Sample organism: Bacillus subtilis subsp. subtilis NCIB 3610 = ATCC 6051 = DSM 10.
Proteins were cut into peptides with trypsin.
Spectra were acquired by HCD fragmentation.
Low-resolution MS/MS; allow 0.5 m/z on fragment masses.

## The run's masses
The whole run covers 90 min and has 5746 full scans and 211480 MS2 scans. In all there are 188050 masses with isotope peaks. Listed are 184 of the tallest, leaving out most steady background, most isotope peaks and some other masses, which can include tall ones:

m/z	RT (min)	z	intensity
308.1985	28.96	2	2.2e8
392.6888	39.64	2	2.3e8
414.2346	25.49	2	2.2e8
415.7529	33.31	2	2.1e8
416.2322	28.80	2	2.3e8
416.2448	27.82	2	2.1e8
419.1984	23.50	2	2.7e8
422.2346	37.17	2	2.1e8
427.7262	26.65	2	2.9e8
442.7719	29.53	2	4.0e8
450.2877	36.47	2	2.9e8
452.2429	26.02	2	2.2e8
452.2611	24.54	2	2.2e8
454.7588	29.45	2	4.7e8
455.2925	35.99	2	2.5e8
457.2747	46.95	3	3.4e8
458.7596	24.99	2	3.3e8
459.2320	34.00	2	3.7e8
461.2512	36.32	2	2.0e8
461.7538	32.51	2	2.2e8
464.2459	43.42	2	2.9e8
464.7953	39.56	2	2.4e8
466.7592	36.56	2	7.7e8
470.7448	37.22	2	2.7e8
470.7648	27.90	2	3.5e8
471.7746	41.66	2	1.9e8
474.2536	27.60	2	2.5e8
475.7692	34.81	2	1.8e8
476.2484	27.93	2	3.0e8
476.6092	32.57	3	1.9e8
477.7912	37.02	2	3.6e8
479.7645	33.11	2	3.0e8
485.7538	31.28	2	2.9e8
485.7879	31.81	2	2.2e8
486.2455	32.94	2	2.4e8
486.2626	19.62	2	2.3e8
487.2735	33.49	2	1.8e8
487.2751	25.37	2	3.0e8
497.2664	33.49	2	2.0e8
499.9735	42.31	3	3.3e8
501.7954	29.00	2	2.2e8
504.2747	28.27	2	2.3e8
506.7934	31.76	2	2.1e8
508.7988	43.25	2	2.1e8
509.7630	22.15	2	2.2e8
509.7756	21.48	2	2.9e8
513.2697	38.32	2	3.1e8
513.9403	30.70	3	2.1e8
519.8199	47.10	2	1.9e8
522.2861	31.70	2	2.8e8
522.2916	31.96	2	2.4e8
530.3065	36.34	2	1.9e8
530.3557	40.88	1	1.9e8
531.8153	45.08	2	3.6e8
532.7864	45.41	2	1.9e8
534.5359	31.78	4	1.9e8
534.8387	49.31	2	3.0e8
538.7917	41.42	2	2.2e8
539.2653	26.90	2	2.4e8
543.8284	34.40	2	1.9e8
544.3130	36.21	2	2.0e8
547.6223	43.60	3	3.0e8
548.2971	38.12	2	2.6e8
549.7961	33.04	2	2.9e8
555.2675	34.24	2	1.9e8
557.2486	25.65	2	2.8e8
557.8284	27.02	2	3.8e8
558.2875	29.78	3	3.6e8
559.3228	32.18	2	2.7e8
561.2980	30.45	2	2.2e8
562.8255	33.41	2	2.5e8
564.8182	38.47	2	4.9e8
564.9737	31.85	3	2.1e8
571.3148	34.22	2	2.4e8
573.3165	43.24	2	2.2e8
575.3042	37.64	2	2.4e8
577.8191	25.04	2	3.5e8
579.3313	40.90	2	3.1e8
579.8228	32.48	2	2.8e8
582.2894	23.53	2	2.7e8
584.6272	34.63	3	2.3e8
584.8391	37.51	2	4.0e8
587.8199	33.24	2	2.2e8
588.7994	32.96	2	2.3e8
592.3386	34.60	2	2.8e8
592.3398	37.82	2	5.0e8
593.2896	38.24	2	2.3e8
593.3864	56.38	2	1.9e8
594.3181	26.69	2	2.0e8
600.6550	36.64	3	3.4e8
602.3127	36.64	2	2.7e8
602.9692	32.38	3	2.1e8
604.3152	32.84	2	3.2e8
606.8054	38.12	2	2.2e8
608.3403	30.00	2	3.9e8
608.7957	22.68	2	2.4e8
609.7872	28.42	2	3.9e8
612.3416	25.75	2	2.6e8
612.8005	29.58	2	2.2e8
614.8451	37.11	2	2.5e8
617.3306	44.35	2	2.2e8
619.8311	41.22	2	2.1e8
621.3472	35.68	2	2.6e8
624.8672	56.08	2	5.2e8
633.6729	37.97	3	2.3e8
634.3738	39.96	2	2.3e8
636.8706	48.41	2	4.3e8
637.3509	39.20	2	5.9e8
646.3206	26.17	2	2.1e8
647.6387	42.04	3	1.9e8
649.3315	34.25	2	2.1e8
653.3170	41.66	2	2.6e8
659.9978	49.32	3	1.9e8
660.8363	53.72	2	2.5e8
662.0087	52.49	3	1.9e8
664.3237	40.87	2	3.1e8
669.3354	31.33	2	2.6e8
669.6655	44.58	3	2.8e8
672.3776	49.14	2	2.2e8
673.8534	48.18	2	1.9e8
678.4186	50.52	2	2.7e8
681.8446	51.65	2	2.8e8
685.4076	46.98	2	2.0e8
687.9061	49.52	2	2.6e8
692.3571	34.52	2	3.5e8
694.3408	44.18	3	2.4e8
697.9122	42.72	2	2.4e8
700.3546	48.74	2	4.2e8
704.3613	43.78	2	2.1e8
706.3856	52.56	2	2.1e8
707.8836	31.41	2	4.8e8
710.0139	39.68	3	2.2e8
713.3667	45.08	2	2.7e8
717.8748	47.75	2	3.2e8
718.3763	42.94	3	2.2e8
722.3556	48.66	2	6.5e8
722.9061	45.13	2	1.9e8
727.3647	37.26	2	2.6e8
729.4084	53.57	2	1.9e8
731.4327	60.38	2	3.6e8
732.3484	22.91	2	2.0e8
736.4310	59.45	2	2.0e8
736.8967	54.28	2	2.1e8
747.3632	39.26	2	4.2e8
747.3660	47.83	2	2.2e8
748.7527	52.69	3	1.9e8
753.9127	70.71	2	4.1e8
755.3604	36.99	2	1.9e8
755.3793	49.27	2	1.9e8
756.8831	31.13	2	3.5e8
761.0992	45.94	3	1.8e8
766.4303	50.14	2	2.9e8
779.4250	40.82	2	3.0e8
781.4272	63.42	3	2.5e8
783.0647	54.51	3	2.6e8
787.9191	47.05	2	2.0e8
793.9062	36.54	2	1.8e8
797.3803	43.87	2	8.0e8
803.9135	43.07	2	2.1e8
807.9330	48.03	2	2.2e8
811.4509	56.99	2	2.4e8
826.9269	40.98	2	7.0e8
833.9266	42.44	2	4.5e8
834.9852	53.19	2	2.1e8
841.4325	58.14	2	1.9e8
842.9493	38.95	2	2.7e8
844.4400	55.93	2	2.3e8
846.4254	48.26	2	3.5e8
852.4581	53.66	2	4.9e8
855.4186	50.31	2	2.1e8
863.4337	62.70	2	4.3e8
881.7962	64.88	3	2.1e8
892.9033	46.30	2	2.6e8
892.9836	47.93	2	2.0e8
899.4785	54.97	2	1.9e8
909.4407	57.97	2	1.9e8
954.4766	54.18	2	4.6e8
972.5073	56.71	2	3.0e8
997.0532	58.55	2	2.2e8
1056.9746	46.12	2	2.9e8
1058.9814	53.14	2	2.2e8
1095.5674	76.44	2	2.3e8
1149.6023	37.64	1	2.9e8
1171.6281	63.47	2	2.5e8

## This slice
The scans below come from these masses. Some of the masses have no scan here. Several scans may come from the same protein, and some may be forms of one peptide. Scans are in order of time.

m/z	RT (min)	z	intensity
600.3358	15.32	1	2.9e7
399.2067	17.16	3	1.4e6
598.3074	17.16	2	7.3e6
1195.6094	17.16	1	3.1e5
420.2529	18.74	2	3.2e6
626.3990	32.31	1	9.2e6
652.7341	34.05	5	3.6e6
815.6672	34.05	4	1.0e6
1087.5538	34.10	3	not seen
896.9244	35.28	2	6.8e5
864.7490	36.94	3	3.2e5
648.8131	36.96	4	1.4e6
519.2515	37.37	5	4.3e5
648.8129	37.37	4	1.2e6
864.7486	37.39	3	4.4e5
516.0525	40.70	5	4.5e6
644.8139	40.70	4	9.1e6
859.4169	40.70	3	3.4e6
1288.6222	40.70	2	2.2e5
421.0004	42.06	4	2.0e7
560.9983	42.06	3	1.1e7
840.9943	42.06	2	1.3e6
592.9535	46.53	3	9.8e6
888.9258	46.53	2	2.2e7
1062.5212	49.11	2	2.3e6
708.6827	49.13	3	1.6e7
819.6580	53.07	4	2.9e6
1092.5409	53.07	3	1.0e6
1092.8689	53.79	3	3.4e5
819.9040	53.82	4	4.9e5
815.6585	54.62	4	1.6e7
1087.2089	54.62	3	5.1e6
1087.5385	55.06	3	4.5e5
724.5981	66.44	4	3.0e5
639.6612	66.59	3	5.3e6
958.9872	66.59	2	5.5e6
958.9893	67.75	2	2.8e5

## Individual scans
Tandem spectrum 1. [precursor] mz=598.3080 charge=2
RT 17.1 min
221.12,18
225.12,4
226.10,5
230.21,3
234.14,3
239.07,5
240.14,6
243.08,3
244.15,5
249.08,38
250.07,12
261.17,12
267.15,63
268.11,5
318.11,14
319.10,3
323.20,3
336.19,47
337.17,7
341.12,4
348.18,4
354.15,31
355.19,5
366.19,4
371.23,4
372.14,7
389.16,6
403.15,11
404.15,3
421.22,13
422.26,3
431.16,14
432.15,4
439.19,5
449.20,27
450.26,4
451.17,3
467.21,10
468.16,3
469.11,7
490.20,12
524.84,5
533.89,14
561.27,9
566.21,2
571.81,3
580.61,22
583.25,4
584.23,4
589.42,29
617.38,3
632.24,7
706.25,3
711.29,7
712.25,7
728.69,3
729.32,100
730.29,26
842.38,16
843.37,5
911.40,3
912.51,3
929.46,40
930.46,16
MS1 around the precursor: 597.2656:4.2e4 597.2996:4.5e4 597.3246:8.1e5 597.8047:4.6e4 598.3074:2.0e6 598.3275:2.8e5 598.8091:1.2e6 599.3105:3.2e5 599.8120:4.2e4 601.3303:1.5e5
Putative peptide: EHSLPAATQNK 99%
Protein: Amidohydrolase AmhX (amhX, P54983)
What each peak is:
  239.07 a2
  243.08 y2-H2O
  244.15 y2-NH3
  249.08 b2-H2O
  261.17 y2
  267.15 b2
  318.11 b6²⁺
  336.19 b3-H2O
  354.15 b3
  355.19 b3+i
  371.23 y3-H2O
  372.14 y3-NH3
  389.16 y3
  439.19 a4
  449.20 b4-H2O
  450.26 b4-H2O+i
  467.21 b4
  468.16 b4+i
  490.20 y4
  533.89 y10²⁺
  561.27 y5
  589.42 parent-H2O²⁺
  632.24 y6
  706.25 b7
  711.29 y7-H2O
  729.32 y7
  730.29 y7+i
  842.38 y8
  843.37 y8+i
  911.40 y9-H2O
  912.51 y9-NH3
  929.46 y9
  930.46 y9+i

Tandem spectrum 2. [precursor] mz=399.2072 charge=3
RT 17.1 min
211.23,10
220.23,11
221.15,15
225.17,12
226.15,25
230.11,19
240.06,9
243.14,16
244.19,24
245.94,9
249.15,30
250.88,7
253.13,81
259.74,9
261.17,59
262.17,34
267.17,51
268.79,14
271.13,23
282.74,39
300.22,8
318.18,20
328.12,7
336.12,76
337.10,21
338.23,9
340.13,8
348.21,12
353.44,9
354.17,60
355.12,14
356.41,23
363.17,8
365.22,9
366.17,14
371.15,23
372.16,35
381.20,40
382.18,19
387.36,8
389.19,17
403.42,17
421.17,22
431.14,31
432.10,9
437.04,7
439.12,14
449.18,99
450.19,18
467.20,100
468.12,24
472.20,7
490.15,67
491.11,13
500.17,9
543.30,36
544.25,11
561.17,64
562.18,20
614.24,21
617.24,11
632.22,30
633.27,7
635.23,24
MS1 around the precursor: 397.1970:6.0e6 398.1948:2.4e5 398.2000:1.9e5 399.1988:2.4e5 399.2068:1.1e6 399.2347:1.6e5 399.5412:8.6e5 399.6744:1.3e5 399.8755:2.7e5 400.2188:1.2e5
The same neutral mass as scan 1, at another charge and at about the same time. Shared peaks include that scan's b2, b4, b6²⁺, y2, y3, y4, y5 and y6.
Putative peptide: EHSLPAATQNK 99%
Protein: Amidohydrolase AmhX (amhX, P54983)
What each peak is:
  261.17 y2
  267.17 b2
  282.74 b5²⁺
  318.18 b6²⁺
  354.17 b3 or b7²⁺
  365.22 y7²⁺
  389.19 y3
  467.20 b4
  468.12 b4+i
  472.20 y4-H2O
  490.15 y4
  491.11 y4+i
  561.17 y5
  562.18 y5+i
  632.22 y6
  633.27 y6+i
  635.23 b6

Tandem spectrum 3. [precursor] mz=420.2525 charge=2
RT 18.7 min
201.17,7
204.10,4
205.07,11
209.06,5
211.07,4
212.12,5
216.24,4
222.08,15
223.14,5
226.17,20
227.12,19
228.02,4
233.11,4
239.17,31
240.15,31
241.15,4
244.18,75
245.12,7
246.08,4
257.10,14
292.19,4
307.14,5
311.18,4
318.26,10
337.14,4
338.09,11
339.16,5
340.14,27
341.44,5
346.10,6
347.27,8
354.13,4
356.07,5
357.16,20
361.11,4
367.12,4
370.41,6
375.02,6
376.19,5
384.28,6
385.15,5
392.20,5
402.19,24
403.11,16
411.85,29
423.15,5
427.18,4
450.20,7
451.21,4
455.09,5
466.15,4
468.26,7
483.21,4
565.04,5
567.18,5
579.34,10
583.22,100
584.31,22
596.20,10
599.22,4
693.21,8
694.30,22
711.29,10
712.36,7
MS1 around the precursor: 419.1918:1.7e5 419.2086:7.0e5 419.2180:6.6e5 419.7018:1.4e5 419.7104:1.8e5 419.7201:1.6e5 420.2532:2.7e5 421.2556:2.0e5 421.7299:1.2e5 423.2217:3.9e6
Putative peptide: KQPELPK 99%
Protein: Amidohydrolase AmhX (amhX, P54983)
What each peak is:
  239.17 b2-H2O
  244.18 y2
  257.10 b2
  337.14 b3-NH3
  340.14 y3-NH3
  347.27 b6²⁺ or y6-H2O²⁺
  354.13 b3
  357.16 y3
  466.15 b4-NH3
  468.26 y4-H2O
  483.21 b4
  583.22 y5
  584.31 y5+i
  596.20 b5
  694.30 y6-NH3
  711.29 y6

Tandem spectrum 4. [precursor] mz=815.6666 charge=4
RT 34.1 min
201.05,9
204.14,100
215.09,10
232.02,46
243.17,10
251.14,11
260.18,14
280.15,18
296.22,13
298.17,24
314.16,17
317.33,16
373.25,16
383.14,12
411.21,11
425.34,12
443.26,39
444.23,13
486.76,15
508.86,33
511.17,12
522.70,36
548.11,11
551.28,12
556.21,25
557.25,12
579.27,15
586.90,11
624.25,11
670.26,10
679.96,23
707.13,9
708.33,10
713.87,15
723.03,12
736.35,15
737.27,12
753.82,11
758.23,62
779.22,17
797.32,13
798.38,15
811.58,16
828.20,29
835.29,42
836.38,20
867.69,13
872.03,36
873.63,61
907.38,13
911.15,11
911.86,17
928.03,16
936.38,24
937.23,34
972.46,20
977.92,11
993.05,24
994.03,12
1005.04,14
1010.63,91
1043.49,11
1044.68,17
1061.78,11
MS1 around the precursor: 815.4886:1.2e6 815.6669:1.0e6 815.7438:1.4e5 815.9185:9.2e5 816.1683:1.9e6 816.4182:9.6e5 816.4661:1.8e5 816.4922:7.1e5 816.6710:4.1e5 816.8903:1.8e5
Putative peptide: C(+57.02)APSILHGSSQHIEGTIIGEEAHGARPHLGK 99%
Protein: Amidohydrolase AmhX (amhX, P54983)
What each peak is:
  204.14 y2
  232.02 b2
  317.33 y3
  486.76 y9²⁺
  511.17 b5-H2O
  551.28 y5
  586.90 y11²⁺
  624.25 b6-H2O
  679.96 y13²⁺
  736.35 y14²⁺
  835.29 y8
  872.03 y17²⁺
  873.63 y25³⁺
  936.38 y18²⁺ or b27³⁺
  972.46 y9
  993.05 y19²⁺
  1010.63 b10 or y29³⁺
  1043.49 y10
  1044.68 b20²⁺
  1061.78 y20²⁺

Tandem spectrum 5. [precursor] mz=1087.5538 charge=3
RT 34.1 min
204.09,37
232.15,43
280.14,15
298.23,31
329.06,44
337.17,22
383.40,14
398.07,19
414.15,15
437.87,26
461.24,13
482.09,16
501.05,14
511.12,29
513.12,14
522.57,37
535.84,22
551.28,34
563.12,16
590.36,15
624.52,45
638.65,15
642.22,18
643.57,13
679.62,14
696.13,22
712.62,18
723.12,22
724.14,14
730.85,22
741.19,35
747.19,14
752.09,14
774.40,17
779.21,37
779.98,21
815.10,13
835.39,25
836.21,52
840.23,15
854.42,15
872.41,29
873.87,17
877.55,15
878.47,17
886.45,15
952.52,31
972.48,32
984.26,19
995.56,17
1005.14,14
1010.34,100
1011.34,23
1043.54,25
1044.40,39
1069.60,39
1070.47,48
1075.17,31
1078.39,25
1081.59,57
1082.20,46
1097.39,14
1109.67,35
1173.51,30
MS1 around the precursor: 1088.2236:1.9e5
Putative peptide: C(+57.02)APSILHGSSQHIEGTIIGEEAHGARPHLGK picked at isotope +1 98%
Protein: Amidohydrolase AmhX (amhX, P54983)
What each peak is:
  204.09 y2
  232.15 b2
  329.06 b3
  398.07 b4-H2O
  511.12 b5-H2O
  551.28 y5
  642.22 b6
  835.39 y8
  836.21 b8
  872.41 y17²⁺
  972.48 y9
  1010.34 b10 or y29³⁺
  1043.54 y10
  1044.40 b20²⁺

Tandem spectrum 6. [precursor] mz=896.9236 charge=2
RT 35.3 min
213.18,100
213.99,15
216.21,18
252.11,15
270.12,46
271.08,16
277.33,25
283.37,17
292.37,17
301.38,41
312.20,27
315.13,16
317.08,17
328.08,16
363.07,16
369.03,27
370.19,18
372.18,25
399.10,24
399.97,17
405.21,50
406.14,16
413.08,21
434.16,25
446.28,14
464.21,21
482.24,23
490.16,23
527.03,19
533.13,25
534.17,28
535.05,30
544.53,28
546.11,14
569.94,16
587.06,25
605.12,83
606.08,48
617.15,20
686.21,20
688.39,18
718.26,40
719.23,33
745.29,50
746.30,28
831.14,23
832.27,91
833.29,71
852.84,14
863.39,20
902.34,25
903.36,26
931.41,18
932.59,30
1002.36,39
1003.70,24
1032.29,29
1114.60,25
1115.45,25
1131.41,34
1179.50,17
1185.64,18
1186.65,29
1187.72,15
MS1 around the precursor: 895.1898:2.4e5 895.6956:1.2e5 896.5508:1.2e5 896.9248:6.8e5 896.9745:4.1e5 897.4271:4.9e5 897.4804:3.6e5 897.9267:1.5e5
Putative peptide: AQTNEAM(+15.99)EALIAETER 99%
Protein: Amidohydrolase AmhX (amhX, P54983)
What each peak is:
  405.21 y3
  406.14 y3+i
  527.03 b5-NH3
  534.17 y4
  587.06 a6 or y5-H2O
  605.12 y5
  718.26 y6
  745.29 b7-NH3
  746.30 b7-NH3+i
  831.14 y7
  902.34 y8

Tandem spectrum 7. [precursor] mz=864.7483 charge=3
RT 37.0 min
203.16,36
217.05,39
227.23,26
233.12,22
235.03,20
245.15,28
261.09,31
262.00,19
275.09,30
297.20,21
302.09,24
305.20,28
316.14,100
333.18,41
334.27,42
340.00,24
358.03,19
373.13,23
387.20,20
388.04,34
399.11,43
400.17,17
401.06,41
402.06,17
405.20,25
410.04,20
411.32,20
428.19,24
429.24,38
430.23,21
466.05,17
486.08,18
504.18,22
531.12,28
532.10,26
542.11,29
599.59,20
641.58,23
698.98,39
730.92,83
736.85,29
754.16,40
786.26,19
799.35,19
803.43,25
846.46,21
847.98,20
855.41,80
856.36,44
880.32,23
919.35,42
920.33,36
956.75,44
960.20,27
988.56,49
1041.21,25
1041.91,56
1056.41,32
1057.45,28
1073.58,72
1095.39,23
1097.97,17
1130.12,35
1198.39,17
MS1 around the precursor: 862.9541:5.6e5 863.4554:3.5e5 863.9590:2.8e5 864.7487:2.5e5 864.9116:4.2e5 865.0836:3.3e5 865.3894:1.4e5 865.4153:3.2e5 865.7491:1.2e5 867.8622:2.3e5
Putative peptide: TTMLGLGC(+57.02)GLQPGLHHPHM(+15.99)TFDR 99%
Protein: Amidohydrolase AmhX (amhX, P54983)
What each peak is:
  203.16 b2
  316.14 b3-H2O
  334.27 b3
  429.24 b4-H2O
  504.18 b5
  730.92 y12²⁺
  880.32 y15²⁺
  919.35 y7
  960.20 y16²⁺
  988.56 y17²⁺
  1056.41 y8
  1073.58 y19²⁺
  1130.12 y20²⁺

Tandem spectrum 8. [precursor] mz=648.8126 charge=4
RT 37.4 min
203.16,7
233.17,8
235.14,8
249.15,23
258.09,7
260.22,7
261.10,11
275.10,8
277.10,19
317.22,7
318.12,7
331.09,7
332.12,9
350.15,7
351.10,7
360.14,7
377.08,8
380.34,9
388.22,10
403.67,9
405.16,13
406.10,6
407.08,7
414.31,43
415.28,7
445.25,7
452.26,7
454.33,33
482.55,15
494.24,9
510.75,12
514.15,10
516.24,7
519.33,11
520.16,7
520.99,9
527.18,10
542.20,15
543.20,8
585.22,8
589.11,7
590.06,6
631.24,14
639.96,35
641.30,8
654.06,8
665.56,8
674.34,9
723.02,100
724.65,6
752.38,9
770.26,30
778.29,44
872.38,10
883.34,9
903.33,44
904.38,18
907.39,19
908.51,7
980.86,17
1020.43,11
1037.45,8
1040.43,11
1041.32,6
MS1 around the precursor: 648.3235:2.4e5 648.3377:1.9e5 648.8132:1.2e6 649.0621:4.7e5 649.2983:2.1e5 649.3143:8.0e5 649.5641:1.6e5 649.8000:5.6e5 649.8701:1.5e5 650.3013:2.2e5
Putative peptide: TTM(+15.99)LGLGC(+57.02)GLQPGLHHPHMTFDR 99%
Protein: Amidohydrolase AmhX (amhX, P54983)
What each peak is:
  203.16 b2
  332.12 b3-H2O
  350.15 b3
  403.67 y6²⁺
  445.25 b4-H2O
  452.26 y7²⁺
  454.33 b9²⁺
  482.55 y12³⁺
  654.06 y17³⁺
  674.34 y11²⁺
  723.02 y12²⁺
  872.38 y15²⁺
  903.33 y7
  904.38 y7+i
  907.39 b9
  908.51 b9+i
  980.86 y17²⁺
  1020.43 b10
  1040.43 y8
  1041.32 y8+i

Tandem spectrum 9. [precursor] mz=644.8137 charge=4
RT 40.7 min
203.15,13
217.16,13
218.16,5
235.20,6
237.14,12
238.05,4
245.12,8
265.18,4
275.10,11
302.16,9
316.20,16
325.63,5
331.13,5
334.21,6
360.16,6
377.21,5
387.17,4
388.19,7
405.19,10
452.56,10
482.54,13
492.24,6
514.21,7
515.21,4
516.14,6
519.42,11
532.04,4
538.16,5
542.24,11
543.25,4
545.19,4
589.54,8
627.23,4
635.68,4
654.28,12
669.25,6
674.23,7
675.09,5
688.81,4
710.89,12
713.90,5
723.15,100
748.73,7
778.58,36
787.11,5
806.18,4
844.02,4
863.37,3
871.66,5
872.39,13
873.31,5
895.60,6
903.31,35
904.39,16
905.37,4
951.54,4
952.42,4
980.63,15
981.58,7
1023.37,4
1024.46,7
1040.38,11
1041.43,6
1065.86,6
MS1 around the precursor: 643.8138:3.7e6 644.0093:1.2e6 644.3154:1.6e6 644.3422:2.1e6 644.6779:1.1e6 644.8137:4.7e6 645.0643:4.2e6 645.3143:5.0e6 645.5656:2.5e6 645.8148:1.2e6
Compared with scan 8, the neutral mass is about 16.00 Da lighter. The peaks in common include that scan's y7, y7²⁺, y8, y12²⁺, y12³⁺, y15²⁺, y17²⁺ and y17³⁺. Moved by the same mass: scan 8's b3 to 334.21.
Putative peptide: TTMLGLGC(+57.02)GLQPGLHHPHMTFDR 99%
Protein: Amidohydrolase AmhX (amhX, P54983)
What each peak is:
  203.15 b2
  316.20 b3-H2O
  334.21 b3
  452.56 y7²⁺
  482.54 y12³⁺
  538.16 y4
  589.54 y9²⁺
  654.28 y17³⁺
  669.25 y5
  710.89 y19³⁺
  723.15 y12²⁺
  872.39 y15²⁺
  903.31 y7
  904.39 y7+i
  980.63 y17²⁺
  1023.37 y8-NH3
  1040.38 y8
  1041.43 y8+i

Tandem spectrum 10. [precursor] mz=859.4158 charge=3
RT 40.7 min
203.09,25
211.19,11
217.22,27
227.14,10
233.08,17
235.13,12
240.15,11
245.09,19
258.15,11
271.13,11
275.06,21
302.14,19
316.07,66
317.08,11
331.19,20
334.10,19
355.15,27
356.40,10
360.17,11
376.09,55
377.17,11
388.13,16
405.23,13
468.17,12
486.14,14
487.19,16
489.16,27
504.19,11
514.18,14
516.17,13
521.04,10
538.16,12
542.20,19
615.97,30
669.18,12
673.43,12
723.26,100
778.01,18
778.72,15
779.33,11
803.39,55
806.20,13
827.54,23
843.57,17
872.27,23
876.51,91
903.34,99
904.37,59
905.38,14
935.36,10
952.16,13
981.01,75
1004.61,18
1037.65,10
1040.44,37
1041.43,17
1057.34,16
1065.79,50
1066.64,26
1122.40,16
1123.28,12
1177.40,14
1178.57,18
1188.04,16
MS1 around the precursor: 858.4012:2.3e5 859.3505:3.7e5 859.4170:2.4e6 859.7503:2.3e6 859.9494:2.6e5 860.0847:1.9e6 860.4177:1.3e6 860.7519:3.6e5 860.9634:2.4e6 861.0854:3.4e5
The same neutral mass as scan 9, at another charge and at about the same time. Recurring here: scan 9's b2, b3, y4, y5, y7, y8 and y12²⁺.
Putative peptide: TTMLGLGC(+57.02)GLQPGLHHPHMTFDR 99%
Protein: Amidohydrolase AmhX (amhX, P54983)
What each peak is:
  203.09 b2
  316.07 b3-H2O
  334.10 b3
  504.19 b5
  538.16 y4
  669.18 y5
  723.26 y12²⁺
  806.20 y6
  843.57 y14²⁺
  903.34 y7
  904.37 y7+i
  952.16 y16²⁺
  1004.61 b10
  1040.44 y8
  1041.43 y8+i
  1065.79 y19²⁺
  1177.40 y9
  1188.04 y21²⁺

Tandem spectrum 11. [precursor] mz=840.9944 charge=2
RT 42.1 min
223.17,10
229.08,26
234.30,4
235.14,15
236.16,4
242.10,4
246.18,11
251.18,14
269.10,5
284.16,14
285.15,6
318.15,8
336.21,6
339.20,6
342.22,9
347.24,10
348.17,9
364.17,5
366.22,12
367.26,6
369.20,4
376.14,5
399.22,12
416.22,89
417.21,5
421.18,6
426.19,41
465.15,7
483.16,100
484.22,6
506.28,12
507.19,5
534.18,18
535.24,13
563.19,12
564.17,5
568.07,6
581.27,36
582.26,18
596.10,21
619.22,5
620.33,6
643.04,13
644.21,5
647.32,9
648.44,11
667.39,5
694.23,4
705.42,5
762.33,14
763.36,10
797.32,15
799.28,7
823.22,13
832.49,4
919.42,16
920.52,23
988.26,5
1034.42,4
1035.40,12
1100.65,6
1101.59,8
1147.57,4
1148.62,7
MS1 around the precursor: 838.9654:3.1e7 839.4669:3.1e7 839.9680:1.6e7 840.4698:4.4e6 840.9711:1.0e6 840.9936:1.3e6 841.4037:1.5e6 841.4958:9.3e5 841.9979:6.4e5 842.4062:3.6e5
Putative peptide: LGLIHIDPQIPHTVK 99%
Protein: Amidohydrolase AmhX (amhX, P54983)
What each peak is:
  229.08 y2-NH3
  246.18 y2
  284.16 b3
  347.24 y3
  369.20 a4
  484.22 y4
  506.28 a5
  534.18 b5
  563.19 y5-H2O
  581.27 y5
  582.26 y5+i
  643.04 y11²⁺
  647.32 b6
  694.23 y6
  762.33 b7
  919.42 y8
  1034.42 y9
  1100.65 b10
  1147.57 y10

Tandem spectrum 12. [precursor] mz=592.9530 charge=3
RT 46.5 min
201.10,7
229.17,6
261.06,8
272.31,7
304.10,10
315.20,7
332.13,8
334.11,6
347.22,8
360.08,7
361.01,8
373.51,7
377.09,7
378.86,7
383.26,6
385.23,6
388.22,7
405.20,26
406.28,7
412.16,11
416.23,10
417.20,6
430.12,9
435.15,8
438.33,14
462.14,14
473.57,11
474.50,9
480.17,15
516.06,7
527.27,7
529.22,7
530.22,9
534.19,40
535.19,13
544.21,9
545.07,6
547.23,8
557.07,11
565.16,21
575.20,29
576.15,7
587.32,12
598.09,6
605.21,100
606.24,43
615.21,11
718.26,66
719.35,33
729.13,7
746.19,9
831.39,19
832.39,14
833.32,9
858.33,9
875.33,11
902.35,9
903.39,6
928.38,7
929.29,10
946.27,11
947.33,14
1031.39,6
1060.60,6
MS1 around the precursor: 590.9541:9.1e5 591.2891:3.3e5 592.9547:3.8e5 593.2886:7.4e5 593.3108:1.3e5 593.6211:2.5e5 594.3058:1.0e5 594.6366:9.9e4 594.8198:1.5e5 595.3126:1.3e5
Against scan 6, the neutral mass is about 16.00 Da lighter. The peaks in common include scan 6's y3, y4, y5, y6, y7 and y8.
Putative peptide: AQTNEAMEALIAETER 99%
Protein: Amidohydrolase AmhX (amhX, P54983)
What each peak is:
  304.10 y2
  388.22 y3-NH3
  405.20 y3
  406.28 y3+i
  416.23 y7²⁺
  438.33 b8²⁺
  473.57 b9²⁺
  530.22 b10²⁺
  534.19 y4
  535.19 y4+i
  544.21 b5
  605.21 y5
  606.24 y5+i
  615.21 b6
  718.26 y6
  719.35 y6+i
  746.19 b7
  831.39 y7
  875.33 b8
  902.35 y8
  903.39 y8+i
  928.38 b9-H2O
  929.29 b9-NH3
  946.27 b9
  1031.39 y9

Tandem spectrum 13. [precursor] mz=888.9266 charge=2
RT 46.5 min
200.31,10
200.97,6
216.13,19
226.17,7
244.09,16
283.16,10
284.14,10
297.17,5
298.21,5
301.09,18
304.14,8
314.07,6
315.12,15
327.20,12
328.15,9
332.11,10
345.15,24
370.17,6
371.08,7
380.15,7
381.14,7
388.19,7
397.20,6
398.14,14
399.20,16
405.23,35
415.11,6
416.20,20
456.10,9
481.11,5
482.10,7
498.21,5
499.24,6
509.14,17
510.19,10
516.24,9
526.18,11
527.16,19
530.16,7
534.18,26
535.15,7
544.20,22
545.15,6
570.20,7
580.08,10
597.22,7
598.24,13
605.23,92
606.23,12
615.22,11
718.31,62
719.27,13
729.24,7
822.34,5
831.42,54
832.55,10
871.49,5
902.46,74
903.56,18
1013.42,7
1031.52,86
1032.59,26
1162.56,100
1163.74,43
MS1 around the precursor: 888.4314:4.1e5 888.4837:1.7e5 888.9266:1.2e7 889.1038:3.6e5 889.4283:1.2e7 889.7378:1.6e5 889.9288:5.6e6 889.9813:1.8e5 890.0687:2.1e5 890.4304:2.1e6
Same neutral mass as scan 12, in a different charge state and at about the same time. Recurring here: that scan's y2, y3, y4, y5, y6, y7, y8 and y9.
Putative peptide: AQTNEAMEALIAETER 99%
Protein: Amidohydrolase AmhX (amhX, P54983)
What each peak is:
  283.16 b3-H2O
  301.09 b3
  304.14 y2
  388.19 y3-NH3
  397.20 b4-H2O
  398.14 b4-NH3
  405.23 y3
  415.11 b4
  526.18 b5-H2O
  527.16 b5-NH3
  534.18 y4
  535.15 y4+i
  544.20 b5
  545.15 b5+i
  597.22 b6-H2O
  598.24 b6-NH3
  605.23 y5
  606.23 y5+i
  615.22 b6
  718.31 y6
  719.27 y6+i
  729.24 b7-NH3
  831.42 y7
  832.55 y7+i
  902.46 y8
  903.56 y8+i
  1013.42 y9-H2O
  1031.52 y9
  1032.59 y9+i
  1162.56 y10
  1163.74 y10+i

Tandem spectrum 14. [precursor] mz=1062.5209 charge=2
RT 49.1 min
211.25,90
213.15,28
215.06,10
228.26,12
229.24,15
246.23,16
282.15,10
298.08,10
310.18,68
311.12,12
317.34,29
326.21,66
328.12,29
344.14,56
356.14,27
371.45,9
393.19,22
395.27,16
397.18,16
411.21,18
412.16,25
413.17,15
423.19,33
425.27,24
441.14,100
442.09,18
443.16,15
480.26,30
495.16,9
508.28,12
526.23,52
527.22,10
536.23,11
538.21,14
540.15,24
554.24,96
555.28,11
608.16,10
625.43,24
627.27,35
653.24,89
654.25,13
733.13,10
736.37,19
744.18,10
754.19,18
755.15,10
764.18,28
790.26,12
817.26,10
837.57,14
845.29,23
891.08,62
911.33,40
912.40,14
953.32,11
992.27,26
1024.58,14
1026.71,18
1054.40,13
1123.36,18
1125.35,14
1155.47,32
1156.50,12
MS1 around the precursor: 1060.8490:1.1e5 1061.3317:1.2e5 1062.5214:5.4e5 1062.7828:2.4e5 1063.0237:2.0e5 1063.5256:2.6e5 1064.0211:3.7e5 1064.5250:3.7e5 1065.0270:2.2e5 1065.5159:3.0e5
Putative peptide: LDDPLVTTGGEDFHFYAVK 99%
Protein: Amidohydrolase AmhX (amhX, P54983)
What each peak is:
  246.23 y2
  344.14 b3
  423.19 b4-H2O
  441.14 b4
  442.09 b4+i
  480.26 y4
  526.23 a5
  536.23 b5-H2O
  554.24 b5
  555.28 b5+i
  627.27 y5
  653.24 b6
  654.25 b6+i
  736.37 b7-H2O
  754.19 b7
  755.15 b7+i
  891.08 y16²⁺
  911.33 y7
  1155.47 y9
  1156.50 y9+i

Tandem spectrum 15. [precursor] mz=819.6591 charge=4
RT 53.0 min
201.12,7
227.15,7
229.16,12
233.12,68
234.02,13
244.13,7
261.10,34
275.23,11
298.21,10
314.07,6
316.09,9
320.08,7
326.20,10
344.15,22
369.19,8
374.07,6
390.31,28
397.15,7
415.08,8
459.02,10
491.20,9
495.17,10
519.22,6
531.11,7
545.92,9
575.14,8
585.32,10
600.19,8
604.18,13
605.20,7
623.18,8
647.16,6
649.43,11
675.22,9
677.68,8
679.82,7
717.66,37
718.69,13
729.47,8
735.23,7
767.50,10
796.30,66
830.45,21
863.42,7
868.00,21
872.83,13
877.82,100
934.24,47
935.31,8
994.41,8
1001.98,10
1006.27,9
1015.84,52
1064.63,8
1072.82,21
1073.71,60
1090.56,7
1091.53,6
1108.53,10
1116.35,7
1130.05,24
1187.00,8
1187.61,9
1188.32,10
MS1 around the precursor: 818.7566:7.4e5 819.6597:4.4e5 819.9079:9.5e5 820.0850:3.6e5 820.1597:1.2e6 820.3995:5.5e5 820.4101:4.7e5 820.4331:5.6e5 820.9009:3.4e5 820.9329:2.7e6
Putative peptide: M(+15.99)IEEGVLDDIDYLYGVHVRPIQETQNGR 99%
Protein: Amidohydrolase AmhX (amhX, P54983)
What each peak is:
  233.12 a2
  261.10 b2
  390.31 b3
  491.20 a4
  519.22 b4
  531.11 y14³⁺
  575.14 y5
  585.32 y15³⁺
  623.18 y16³⁺
  649.43 y11²⁺
  675.22 b6
  677.68 y17³⁺
  767.50 y13²⁺
  796.30 y14²⁺
  830.45 y21³⁺
  868.00 y22³⁺
  877.82 y15²⁺
  934.24 y16²⁺
  1015.84 y17²⁺ or b26³⁺
  1108.53 b19-H2O²⁺
  1130.05 y19²⁺
  1187.00 y20²⁺

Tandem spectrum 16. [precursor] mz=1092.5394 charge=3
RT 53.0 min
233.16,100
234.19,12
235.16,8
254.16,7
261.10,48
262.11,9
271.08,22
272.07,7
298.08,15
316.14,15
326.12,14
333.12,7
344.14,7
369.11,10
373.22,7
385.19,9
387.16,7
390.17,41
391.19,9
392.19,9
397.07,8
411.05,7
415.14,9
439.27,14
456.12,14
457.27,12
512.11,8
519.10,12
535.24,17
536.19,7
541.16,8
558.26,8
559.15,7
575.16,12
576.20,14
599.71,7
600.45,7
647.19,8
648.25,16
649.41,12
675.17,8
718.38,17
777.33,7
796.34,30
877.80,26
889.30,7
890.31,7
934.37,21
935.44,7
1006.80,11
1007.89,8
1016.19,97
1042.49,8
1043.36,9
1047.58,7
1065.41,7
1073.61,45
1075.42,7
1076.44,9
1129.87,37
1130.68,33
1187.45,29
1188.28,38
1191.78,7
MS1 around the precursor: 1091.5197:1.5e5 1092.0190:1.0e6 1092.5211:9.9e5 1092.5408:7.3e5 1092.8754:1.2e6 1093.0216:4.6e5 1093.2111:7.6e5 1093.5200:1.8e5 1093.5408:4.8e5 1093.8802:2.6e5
Same neutral mass as scan 15, in a different charge state and at about the same time. The peaks in common include that scan's b4, b6, y5, y14²⁺, y15²⁺, y16²⁺, y19²⁺ and y20²⁺.
Putative peptide: M(+15.99)IEEGVLDDIDYLYGVHVRPIQETQNGR 99%
Protein: Amidohydrolase AmhX (amhX, P54983)
What each peak is:
  233.16 a2
  261.10 b2
  390.17 b3
  391.19 b3+i
  456.12 y4-H2O
  519.10 b4
  575.16 y5
  576.20 b5
  599.71 y10²⁺
  675.17 b6
  796.34 y14²⁺
  877.80 y15²⁺
  934.37 y16²⁺
  1042.49 y9
  1129.87 y19²⁺
  1187.45 y20²⁺

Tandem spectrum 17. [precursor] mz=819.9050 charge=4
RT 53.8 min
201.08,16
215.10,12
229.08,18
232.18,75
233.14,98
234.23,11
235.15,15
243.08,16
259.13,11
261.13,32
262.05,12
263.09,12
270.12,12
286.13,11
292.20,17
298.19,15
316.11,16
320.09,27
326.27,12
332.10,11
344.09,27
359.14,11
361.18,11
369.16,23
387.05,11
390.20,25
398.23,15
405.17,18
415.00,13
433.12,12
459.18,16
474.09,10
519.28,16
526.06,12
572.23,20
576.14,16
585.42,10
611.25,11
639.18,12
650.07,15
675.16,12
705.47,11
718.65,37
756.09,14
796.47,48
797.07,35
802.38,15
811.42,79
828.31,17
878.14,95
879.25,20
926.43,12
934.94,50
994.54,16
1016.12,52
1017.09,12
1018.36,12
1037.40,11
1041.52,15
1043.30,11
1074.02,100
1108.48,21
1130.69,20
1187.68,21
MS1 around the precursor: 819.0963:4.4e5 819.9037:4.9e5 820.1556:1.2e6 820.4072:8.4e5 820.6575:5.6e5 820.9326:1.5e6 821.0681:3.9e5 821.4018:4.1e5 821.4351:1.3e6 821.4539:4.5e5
Relative to scan 15, the neutral mass is about 0.98 Da heavier. Recurring here: scan 15's b2, b3, b4, b6, y14²⁺ and y15²⁺.
Putative peptide: M(+15.99)IEEGVLDDIDYLYGVHVRPIQETQN(+0.98)GR 90%
Protein: Amidohydrolase AmhX (amhX, P54983)
What each peak is:
  215.10 y2-NH3
  232.18 y2
  233.14 a2
  243.08 b2-H2O
  261.13 b2
  390.20 b3
  519.28 b4
  576.14 b5 or y5
  650.07 y11²⁺
  675.16 b6
  705.47 y6
  718.65 y12²⁺
  796.47 y14²⁺
  878.14 y15²⁺
  934.94 y16²⁺ or b24³⁺
  1016.12 y17²⁺ or b26³⁺
  1018.36 b9
  1074.02 y18²⁺
  1187.68 y20²⁺

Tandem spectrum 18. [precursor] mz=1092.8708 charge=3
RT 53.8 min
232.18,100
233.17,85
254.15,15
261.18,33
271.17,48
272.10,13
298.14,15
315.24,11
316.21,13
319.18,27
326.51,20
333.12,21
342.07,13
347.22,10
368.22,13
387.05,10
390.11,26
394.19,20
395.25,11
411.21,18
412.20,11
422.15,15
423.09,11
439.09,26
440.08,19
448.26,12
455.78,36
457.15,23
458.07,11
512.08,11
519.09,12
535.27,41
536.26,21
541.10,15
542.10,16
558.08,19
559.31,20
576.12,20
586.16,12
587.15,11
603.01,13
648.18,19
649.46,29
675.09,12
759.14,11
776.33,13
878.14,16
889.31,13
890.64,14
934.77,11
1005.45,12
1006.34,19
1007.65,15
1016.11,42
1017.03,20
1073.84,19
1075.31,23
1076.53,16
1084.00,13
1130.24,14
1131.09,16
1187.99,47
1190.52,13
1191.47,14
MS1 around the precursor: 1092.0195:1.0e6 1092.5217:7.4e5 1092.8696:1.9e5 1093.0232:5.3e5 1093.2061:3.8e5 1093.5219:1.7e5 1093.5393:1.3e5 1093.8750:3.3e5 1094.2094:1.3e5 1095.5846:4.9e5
Same neutral mass as scan 17, at another charge and at about the same time. Recurring here: that scan's b2, b3, b4, b6, y2, y15²⁺, y18²⁺ and y20²⁺.
Putative peptide: M(+15.99)IEEGVLDDIDYLYGVHVRPIQETQN(+0.98)GR 95%
Protein: Amidohydrolase AmhX (amhX, P54983)
What each peak is:
  232.18 y2
  261.18 b2
  347.22 y3
  390.11 b3
  457.15 y4-H2O
  519.09 b4
  558.08 b5-H2O or y5-H2O
  576.12 y5 or b5
  675.09 b6
  878.14 y15²⁺
  934.77 y16²⁺ or b24³⁺
  1006.34 y26³⁺
  1016.11 y17²⁺
  1073.84 y18²⁺
  1130.24 y19²⁺
  1187.99 y20²⁺

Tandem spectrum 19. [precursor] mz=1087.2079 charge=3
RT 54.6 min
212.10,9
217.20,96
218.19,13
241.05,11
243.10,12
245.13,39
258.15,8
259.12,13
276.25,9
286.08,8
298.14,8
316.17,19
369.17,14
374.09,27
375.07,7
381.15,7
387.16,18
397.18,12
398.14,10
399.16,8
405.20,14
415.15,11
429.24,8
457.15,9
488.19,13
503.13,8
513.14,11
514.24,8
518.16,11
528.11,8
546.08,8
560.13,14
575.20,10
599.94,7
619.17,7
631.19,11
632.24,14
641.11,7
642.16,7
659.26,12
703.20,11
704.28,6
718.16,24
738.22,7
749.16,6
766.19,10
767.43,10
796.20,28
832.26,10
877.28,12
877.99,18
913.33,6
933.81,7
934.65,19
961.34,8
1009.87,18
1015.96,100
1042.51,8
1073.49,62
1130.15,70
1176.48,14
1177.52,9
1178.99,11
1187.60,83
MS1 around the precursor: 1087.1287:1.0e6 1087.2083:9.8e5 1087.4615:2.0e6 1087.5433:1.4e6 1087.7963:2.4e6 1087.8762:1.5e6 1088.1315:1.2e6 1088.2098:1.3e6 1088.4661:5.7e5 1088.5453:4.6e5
Against scan 16, this peptide measures about 15.99 Da lighter. The peaks in common include that scan's y5, y9, y10²⁺, y14²⁺ and y20²⁺. Shifted by that mass: scan 16's b2 to 245.13, b3 to 374.09, b4 to 503.13, b5 to 560.13, b6 to 659.26.
Putative peptide: MIEEGVLDDIDYLYGVHVRPIQETQNGR 99%
Protein: Amidohydrolase AmhX (amhX, P54983)
What each peak is:
  217.20 a2
  245.13 b2
  374.09 b3
  375.07 b3+i
  457.15 y4-NH3
  503.13 b4
  560.13 b5
  575.20 y5
  599.94 y10²⁺
  641.11 b6-H2O
  659.26 b6
  796.20 y14²⁺
  832.26 y7
  877.28 y15²⁺
  913.33 b16²⁺
  933.81 y16²⁺
  1015.96 y17²⁺
  1042.51 y9
  1073.49 y18²⁺
  1187.60 y20²⁺

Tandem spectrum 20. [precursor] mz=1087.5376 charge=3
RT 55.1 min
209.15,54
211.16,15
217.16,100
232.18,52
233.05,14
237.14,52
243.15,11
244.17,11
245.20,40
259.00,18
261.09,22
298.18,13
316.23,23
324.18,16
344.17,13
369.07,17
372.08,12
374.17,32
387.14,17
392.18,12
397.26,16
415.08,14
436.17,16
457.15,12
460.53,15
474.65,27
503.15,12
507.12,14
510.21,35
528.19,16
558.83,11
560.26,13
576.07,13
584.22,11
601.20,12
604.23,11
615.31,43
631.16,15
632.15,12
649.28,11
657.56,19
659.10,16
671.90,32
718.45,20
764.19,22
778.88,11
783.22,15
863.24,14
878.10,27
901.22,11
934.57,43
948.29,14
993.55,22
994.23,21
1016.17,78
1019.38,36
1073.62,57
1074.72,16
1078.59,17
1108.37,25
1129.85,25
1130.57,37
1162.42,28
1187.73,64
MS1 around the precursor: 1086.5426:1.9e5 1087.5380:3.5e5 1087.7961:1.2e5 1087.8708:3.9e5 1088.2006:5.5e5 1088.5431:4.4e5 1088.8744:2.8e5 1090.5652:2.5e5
Relative to scan 19, this peptide measures about 0.99 Da heavier. Shared peaks include scan 19's b2, b3, b4, b5, y17²⁺, y18²⁺ and y20²⁺.
Putative peptide: MIEEGVLDDIDYLYGVHVRPIQETQN(+0.98)GR 98%
Protein: Amidohydrolase AmhX (amhX, P54983)
What each peak is:
  217.16 a2
  232.18 y2
  245.20 b2
  374.17 b3
  503.15 b4
  560.26 b5
  718.45 y12²⁺
  878.10 y15²⁺
  934.57 y16²⁺
  1016.17 y17²⁺
  1073.62 y18²⁺
  1130.57 y19²⁺
  1187.73 y20²⁺

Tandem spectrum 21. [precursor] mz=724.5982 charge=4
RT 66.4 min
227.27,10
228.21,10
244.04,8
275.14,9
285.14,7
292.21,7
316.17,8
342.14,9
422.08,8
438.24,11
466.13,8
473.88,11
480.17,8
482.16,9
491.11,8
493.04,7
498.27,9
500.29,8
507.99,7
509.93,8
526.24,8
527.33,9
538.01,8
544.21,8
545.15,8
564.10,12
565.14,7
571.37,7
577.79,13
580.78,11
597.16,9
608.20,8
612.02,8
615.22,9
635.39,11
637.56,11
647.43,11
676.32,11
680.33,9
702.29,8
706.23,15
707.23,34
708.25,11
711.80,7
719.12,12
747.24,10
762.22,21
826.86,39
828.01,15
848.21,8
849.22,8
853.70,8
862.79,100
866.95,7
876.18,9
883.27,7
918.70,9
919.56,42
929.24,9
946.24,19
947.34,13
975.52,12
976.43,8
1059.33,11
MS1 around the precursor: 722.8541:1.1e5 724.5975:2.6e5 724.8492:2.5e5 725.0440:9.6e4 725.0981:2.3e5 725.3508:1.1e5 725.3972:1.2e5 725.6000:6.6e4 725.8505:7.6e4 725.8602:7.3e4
Against scan 12, the neutral mass is about 1118.53 Da heavier. The peaks in common include scan 12's b5, b6 and b9. Shifted by that mass, divided by the ion's charge: scan 12's y7²⁺ to 975.52 (y19²⁺ here).
Putative peptide: AQTNEAMEALIAETERAC(+57.02)EAAAAAFGAK 99%
Protein: Amidohydrolase AmhX (amhX, P54983)
What each peak is:
  275.14 y3
  422.08 y4
  493.04 y5
  544.21 b5
  564.10 y6
  597.16 b6-H2O
  615.22 b6
  647.43 y13²⁺
  706.23 y8
  711.80 y14²⁺
  762.22 y15²⁺
  826.86 y16²⁺
  862.79 y17²⁺
  918.70 y18²⁺
  929.24 b9-NH3
  946.24 b9
  947.34 b9+i
  975.52 y19²⁺
  1059.33 b10

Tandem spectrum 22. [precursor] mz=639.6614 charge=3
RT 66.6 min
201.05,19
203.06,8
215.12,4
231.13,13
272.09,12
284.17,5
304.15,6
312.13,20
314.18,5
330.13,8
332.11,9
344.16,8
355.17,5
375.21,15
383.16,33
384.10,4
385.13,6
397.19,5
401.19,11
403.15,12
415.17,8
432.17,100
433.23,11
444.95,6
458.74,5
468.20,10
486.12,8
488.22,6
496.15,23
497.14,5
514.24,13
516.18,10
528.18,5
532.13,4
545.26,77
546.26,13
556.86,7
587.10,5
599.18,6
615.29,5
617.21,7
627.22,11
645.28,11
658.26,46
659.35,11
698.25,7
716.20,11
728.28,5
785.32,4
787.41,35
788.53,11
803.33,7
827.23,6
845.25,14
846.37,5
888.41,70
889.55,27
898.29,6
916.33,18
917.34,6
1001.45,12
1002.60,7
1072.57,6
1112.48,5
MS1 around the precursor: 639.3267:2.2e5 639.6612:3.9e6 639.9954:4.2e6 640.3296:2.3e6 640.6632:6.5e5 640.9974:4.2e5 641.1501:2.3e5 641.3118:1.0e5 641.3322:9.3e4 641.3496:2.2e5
Putative peptide: EAEAIMAEAITEIIGAER 99%
Protein: Amidohydrolase AmhX (amhX, P54983)
What each peak is:
  201.05 b2
  304.15 y2
  312.13 b3-H2O
  330.13 b3
  375.21 y3
  383.16 b4-H2O
  384.10 b4-H2O+i
  401.19 b4
  415.17 y4-NH3
  432.17 y4
  433.23 y4+i
  458.74 b9²⁺
  496.15 b5-H2O
  497.14 b5-H2O+i
  514.24 b5
  545.26 y5
  546.26 y5+i
  556.86 b11-H2O²⁺
  617.21 a6
  627.22 b6-H2O
  645.28 b6
  658.26 y6
  659.35 y6+i
  698.25 b7-H2O
  716.20 b7
  787.41 y7
  788.53 y7+i
  827.23 b8-H2O
  845.25 b8
  846.37 b8+i
  888.41 y8
  889.55 y8+i
  916.33 b9
  917.34 b9+i
  1001.45 y9
  1002.60 y9+i
  1072.57 y10
  1112.48 b11-H2O

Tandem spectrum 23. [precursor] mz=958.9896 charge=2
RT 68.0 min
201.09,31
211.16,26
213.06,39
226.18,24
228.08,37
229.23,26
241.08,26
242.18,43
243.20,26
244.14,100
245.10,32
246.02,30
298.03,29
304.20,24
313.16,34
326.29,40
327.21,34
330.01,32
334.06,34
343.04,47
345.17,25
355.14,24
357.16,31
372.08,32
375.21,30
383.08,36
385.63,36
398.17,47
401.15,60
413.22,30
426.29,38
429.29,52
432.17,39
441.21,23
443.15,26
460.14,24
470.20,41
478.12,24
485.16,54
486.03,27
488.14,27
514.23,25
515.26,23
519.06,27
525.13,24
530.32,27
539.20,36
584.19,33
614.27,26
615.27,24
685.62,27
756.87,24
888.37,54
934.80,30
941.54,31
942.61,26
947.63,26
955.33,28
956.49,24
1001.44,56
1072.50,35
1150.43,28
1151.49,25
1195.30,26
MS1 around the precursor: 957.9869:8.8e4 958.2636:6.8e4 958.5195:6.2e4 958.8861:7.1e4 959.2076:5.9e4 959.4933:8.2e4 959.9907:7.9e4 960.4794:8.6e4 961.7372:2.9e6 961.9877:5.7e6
Same neutral mass as scan 22, at another charge. Shared peaks include scan 22's b4, b5, y2, y3, y4, y8, y9 and y10.
Putative peptide: EAEAIMAEAITEIIGAER 99%
Protein: Amidohydrolase AmhX (amhX, P54983)
What each peak is:
  201.09 b2
  304.20 y2
  330.01 b3
  375.21 y3
  383.08 b4-H2O
  401.15 b4
  432.17 y4
  514.23 b5
  888.37 y8
  1001.44 y9
  1072.50 y10

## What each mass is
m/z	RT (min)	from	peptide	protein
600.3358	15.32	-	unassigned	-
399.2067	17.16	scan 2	EHSLPAATQNK	amhX
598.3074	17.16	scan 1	EHSLPAATQNK	amhX
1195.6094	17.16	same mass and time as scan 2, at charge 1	EHSLPAATQNK	amhX
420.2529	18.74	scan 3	KQPELPK	amhX
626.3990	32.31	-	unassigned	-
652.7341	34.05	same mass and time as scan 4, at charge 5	C(+57.02)APSILHGSSQHIEGTIIGEEAHGARPHLGK	amhX
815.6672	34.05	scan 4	C(+57.02)APSILHGSSQHIEGTIIGEEAHGARPHLGK	amhX
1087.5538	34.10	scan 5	C(+57.02)APSILHGSSQHIEGTIIGEEAHGARPHLGK picked at isotope +1	amhX
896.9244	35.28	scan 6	AQTNEAM(+15.99)EALIAETER	amhX
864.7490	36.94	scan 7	TTMLGLGC(+57.02)GLQPGLHHPHM(+15.99)TFDR	amhX
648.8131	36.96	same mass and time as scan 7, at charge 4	TTMLGLGC(+57.02)GLQPGLHHPHM(+15.99)TFDR	amhX
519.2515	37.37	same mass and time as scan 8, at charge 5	TTM(+15.99)LGLGC(+57.02)GLQPGLHHPHMTFDR	amhX
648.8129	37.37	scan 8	TTM(+15.99)LGLGC(+57.02)GLQPGLHHPHMTFDR	amhX
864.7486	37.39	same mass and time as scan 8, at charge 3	TTM(+15.99)LGLGC(+57.02)GLQPGLHHPHMTFDR	amhX
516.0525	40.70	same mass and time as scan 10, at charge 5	TTMLGLGC(+57.02)GLQPGLHHPHMTFDR	amhX
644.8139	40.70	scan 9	TTMLGLGC(+57.02)GLQPGLHHPHMTFDR	amhX
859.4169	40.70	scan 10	TTMLGLGC(+57.02)GLQPGLHHPHMTFDR	amhX
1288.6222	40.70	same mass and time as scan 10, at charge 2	TTMLGLGC(+57.02)GLQPGLHHPHMTFDR	amhX
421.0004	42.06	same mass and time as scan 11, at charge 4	LGLIHIDPQIPHTVK	amhX
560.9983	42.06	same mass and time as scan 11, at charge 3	LGLIHIDPQIPHTVK	amhX
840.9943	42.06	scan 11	LGLIHIDPQIPHTVK	amhX
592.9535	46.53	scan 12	AQTNEAMEALIAETER	amhX
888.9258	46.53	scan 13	AQTNEAMEALIAETER	amhX
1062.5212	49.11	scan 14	LDDPLVTTGGEDFHFYAVK	amhX
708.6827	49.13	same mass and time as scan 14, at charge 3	LDDPLVTTGGEDFHFYAVK	amhX
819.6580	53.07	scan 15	M(+15.99)IEEGVLDDIDYLYGVHVRPIQETQNGR	amhX
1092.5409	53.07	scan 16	M(+15.99)IEEGVLDDIDYLYGVHVRPIQETQNGR	amhX
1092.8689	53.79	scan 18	M(+15.99)IEEGVLDDIDYLYGVHVRPIQETQN(+0.98)GR	amhX
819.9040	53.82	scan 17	M(+15.99)IEEGVLDDIDYLYGVHVRPIQETQN(+0.98)GR	amhX
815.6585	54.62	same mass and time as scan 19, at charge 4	MIEEGVLDDIDYLYGVHVRPIQETQNGR	amhX
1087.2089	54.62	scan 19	MIEEGVLDDIDYLYGVHVRPIQETQNGR	amhX
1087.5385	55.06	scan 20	MIEEGVLDDIDYLYGVHVRPIQETQN(+0.98)GR	amhX
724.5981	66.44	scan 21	AQTNEAMEALIAETERAC(+57.02)EAAAAAFGAK	amhX
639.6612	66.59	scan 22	EAEAIMAEAITEIIGAER	amhX
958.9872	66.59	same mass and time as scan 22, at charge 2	EAEAIMAEAITEIIGAER	amhX
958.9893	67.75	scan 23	EAEAIMAEAITEIIGAER	amhX

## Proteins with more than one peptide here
- Scans 1, 2, 3, 4, 5, 6, 7, 8, 9, 10, 11, 12, 13, 14, 15, 16, 17, 18, 19, 20, 21, 22 and 23: 10 peptides of Amidohydrolase AmhX (amhX, P54983). These scans cover residues 108-114, 134-192, 205-219, 245-272, 278-325 and 331-353 of its 383 residues.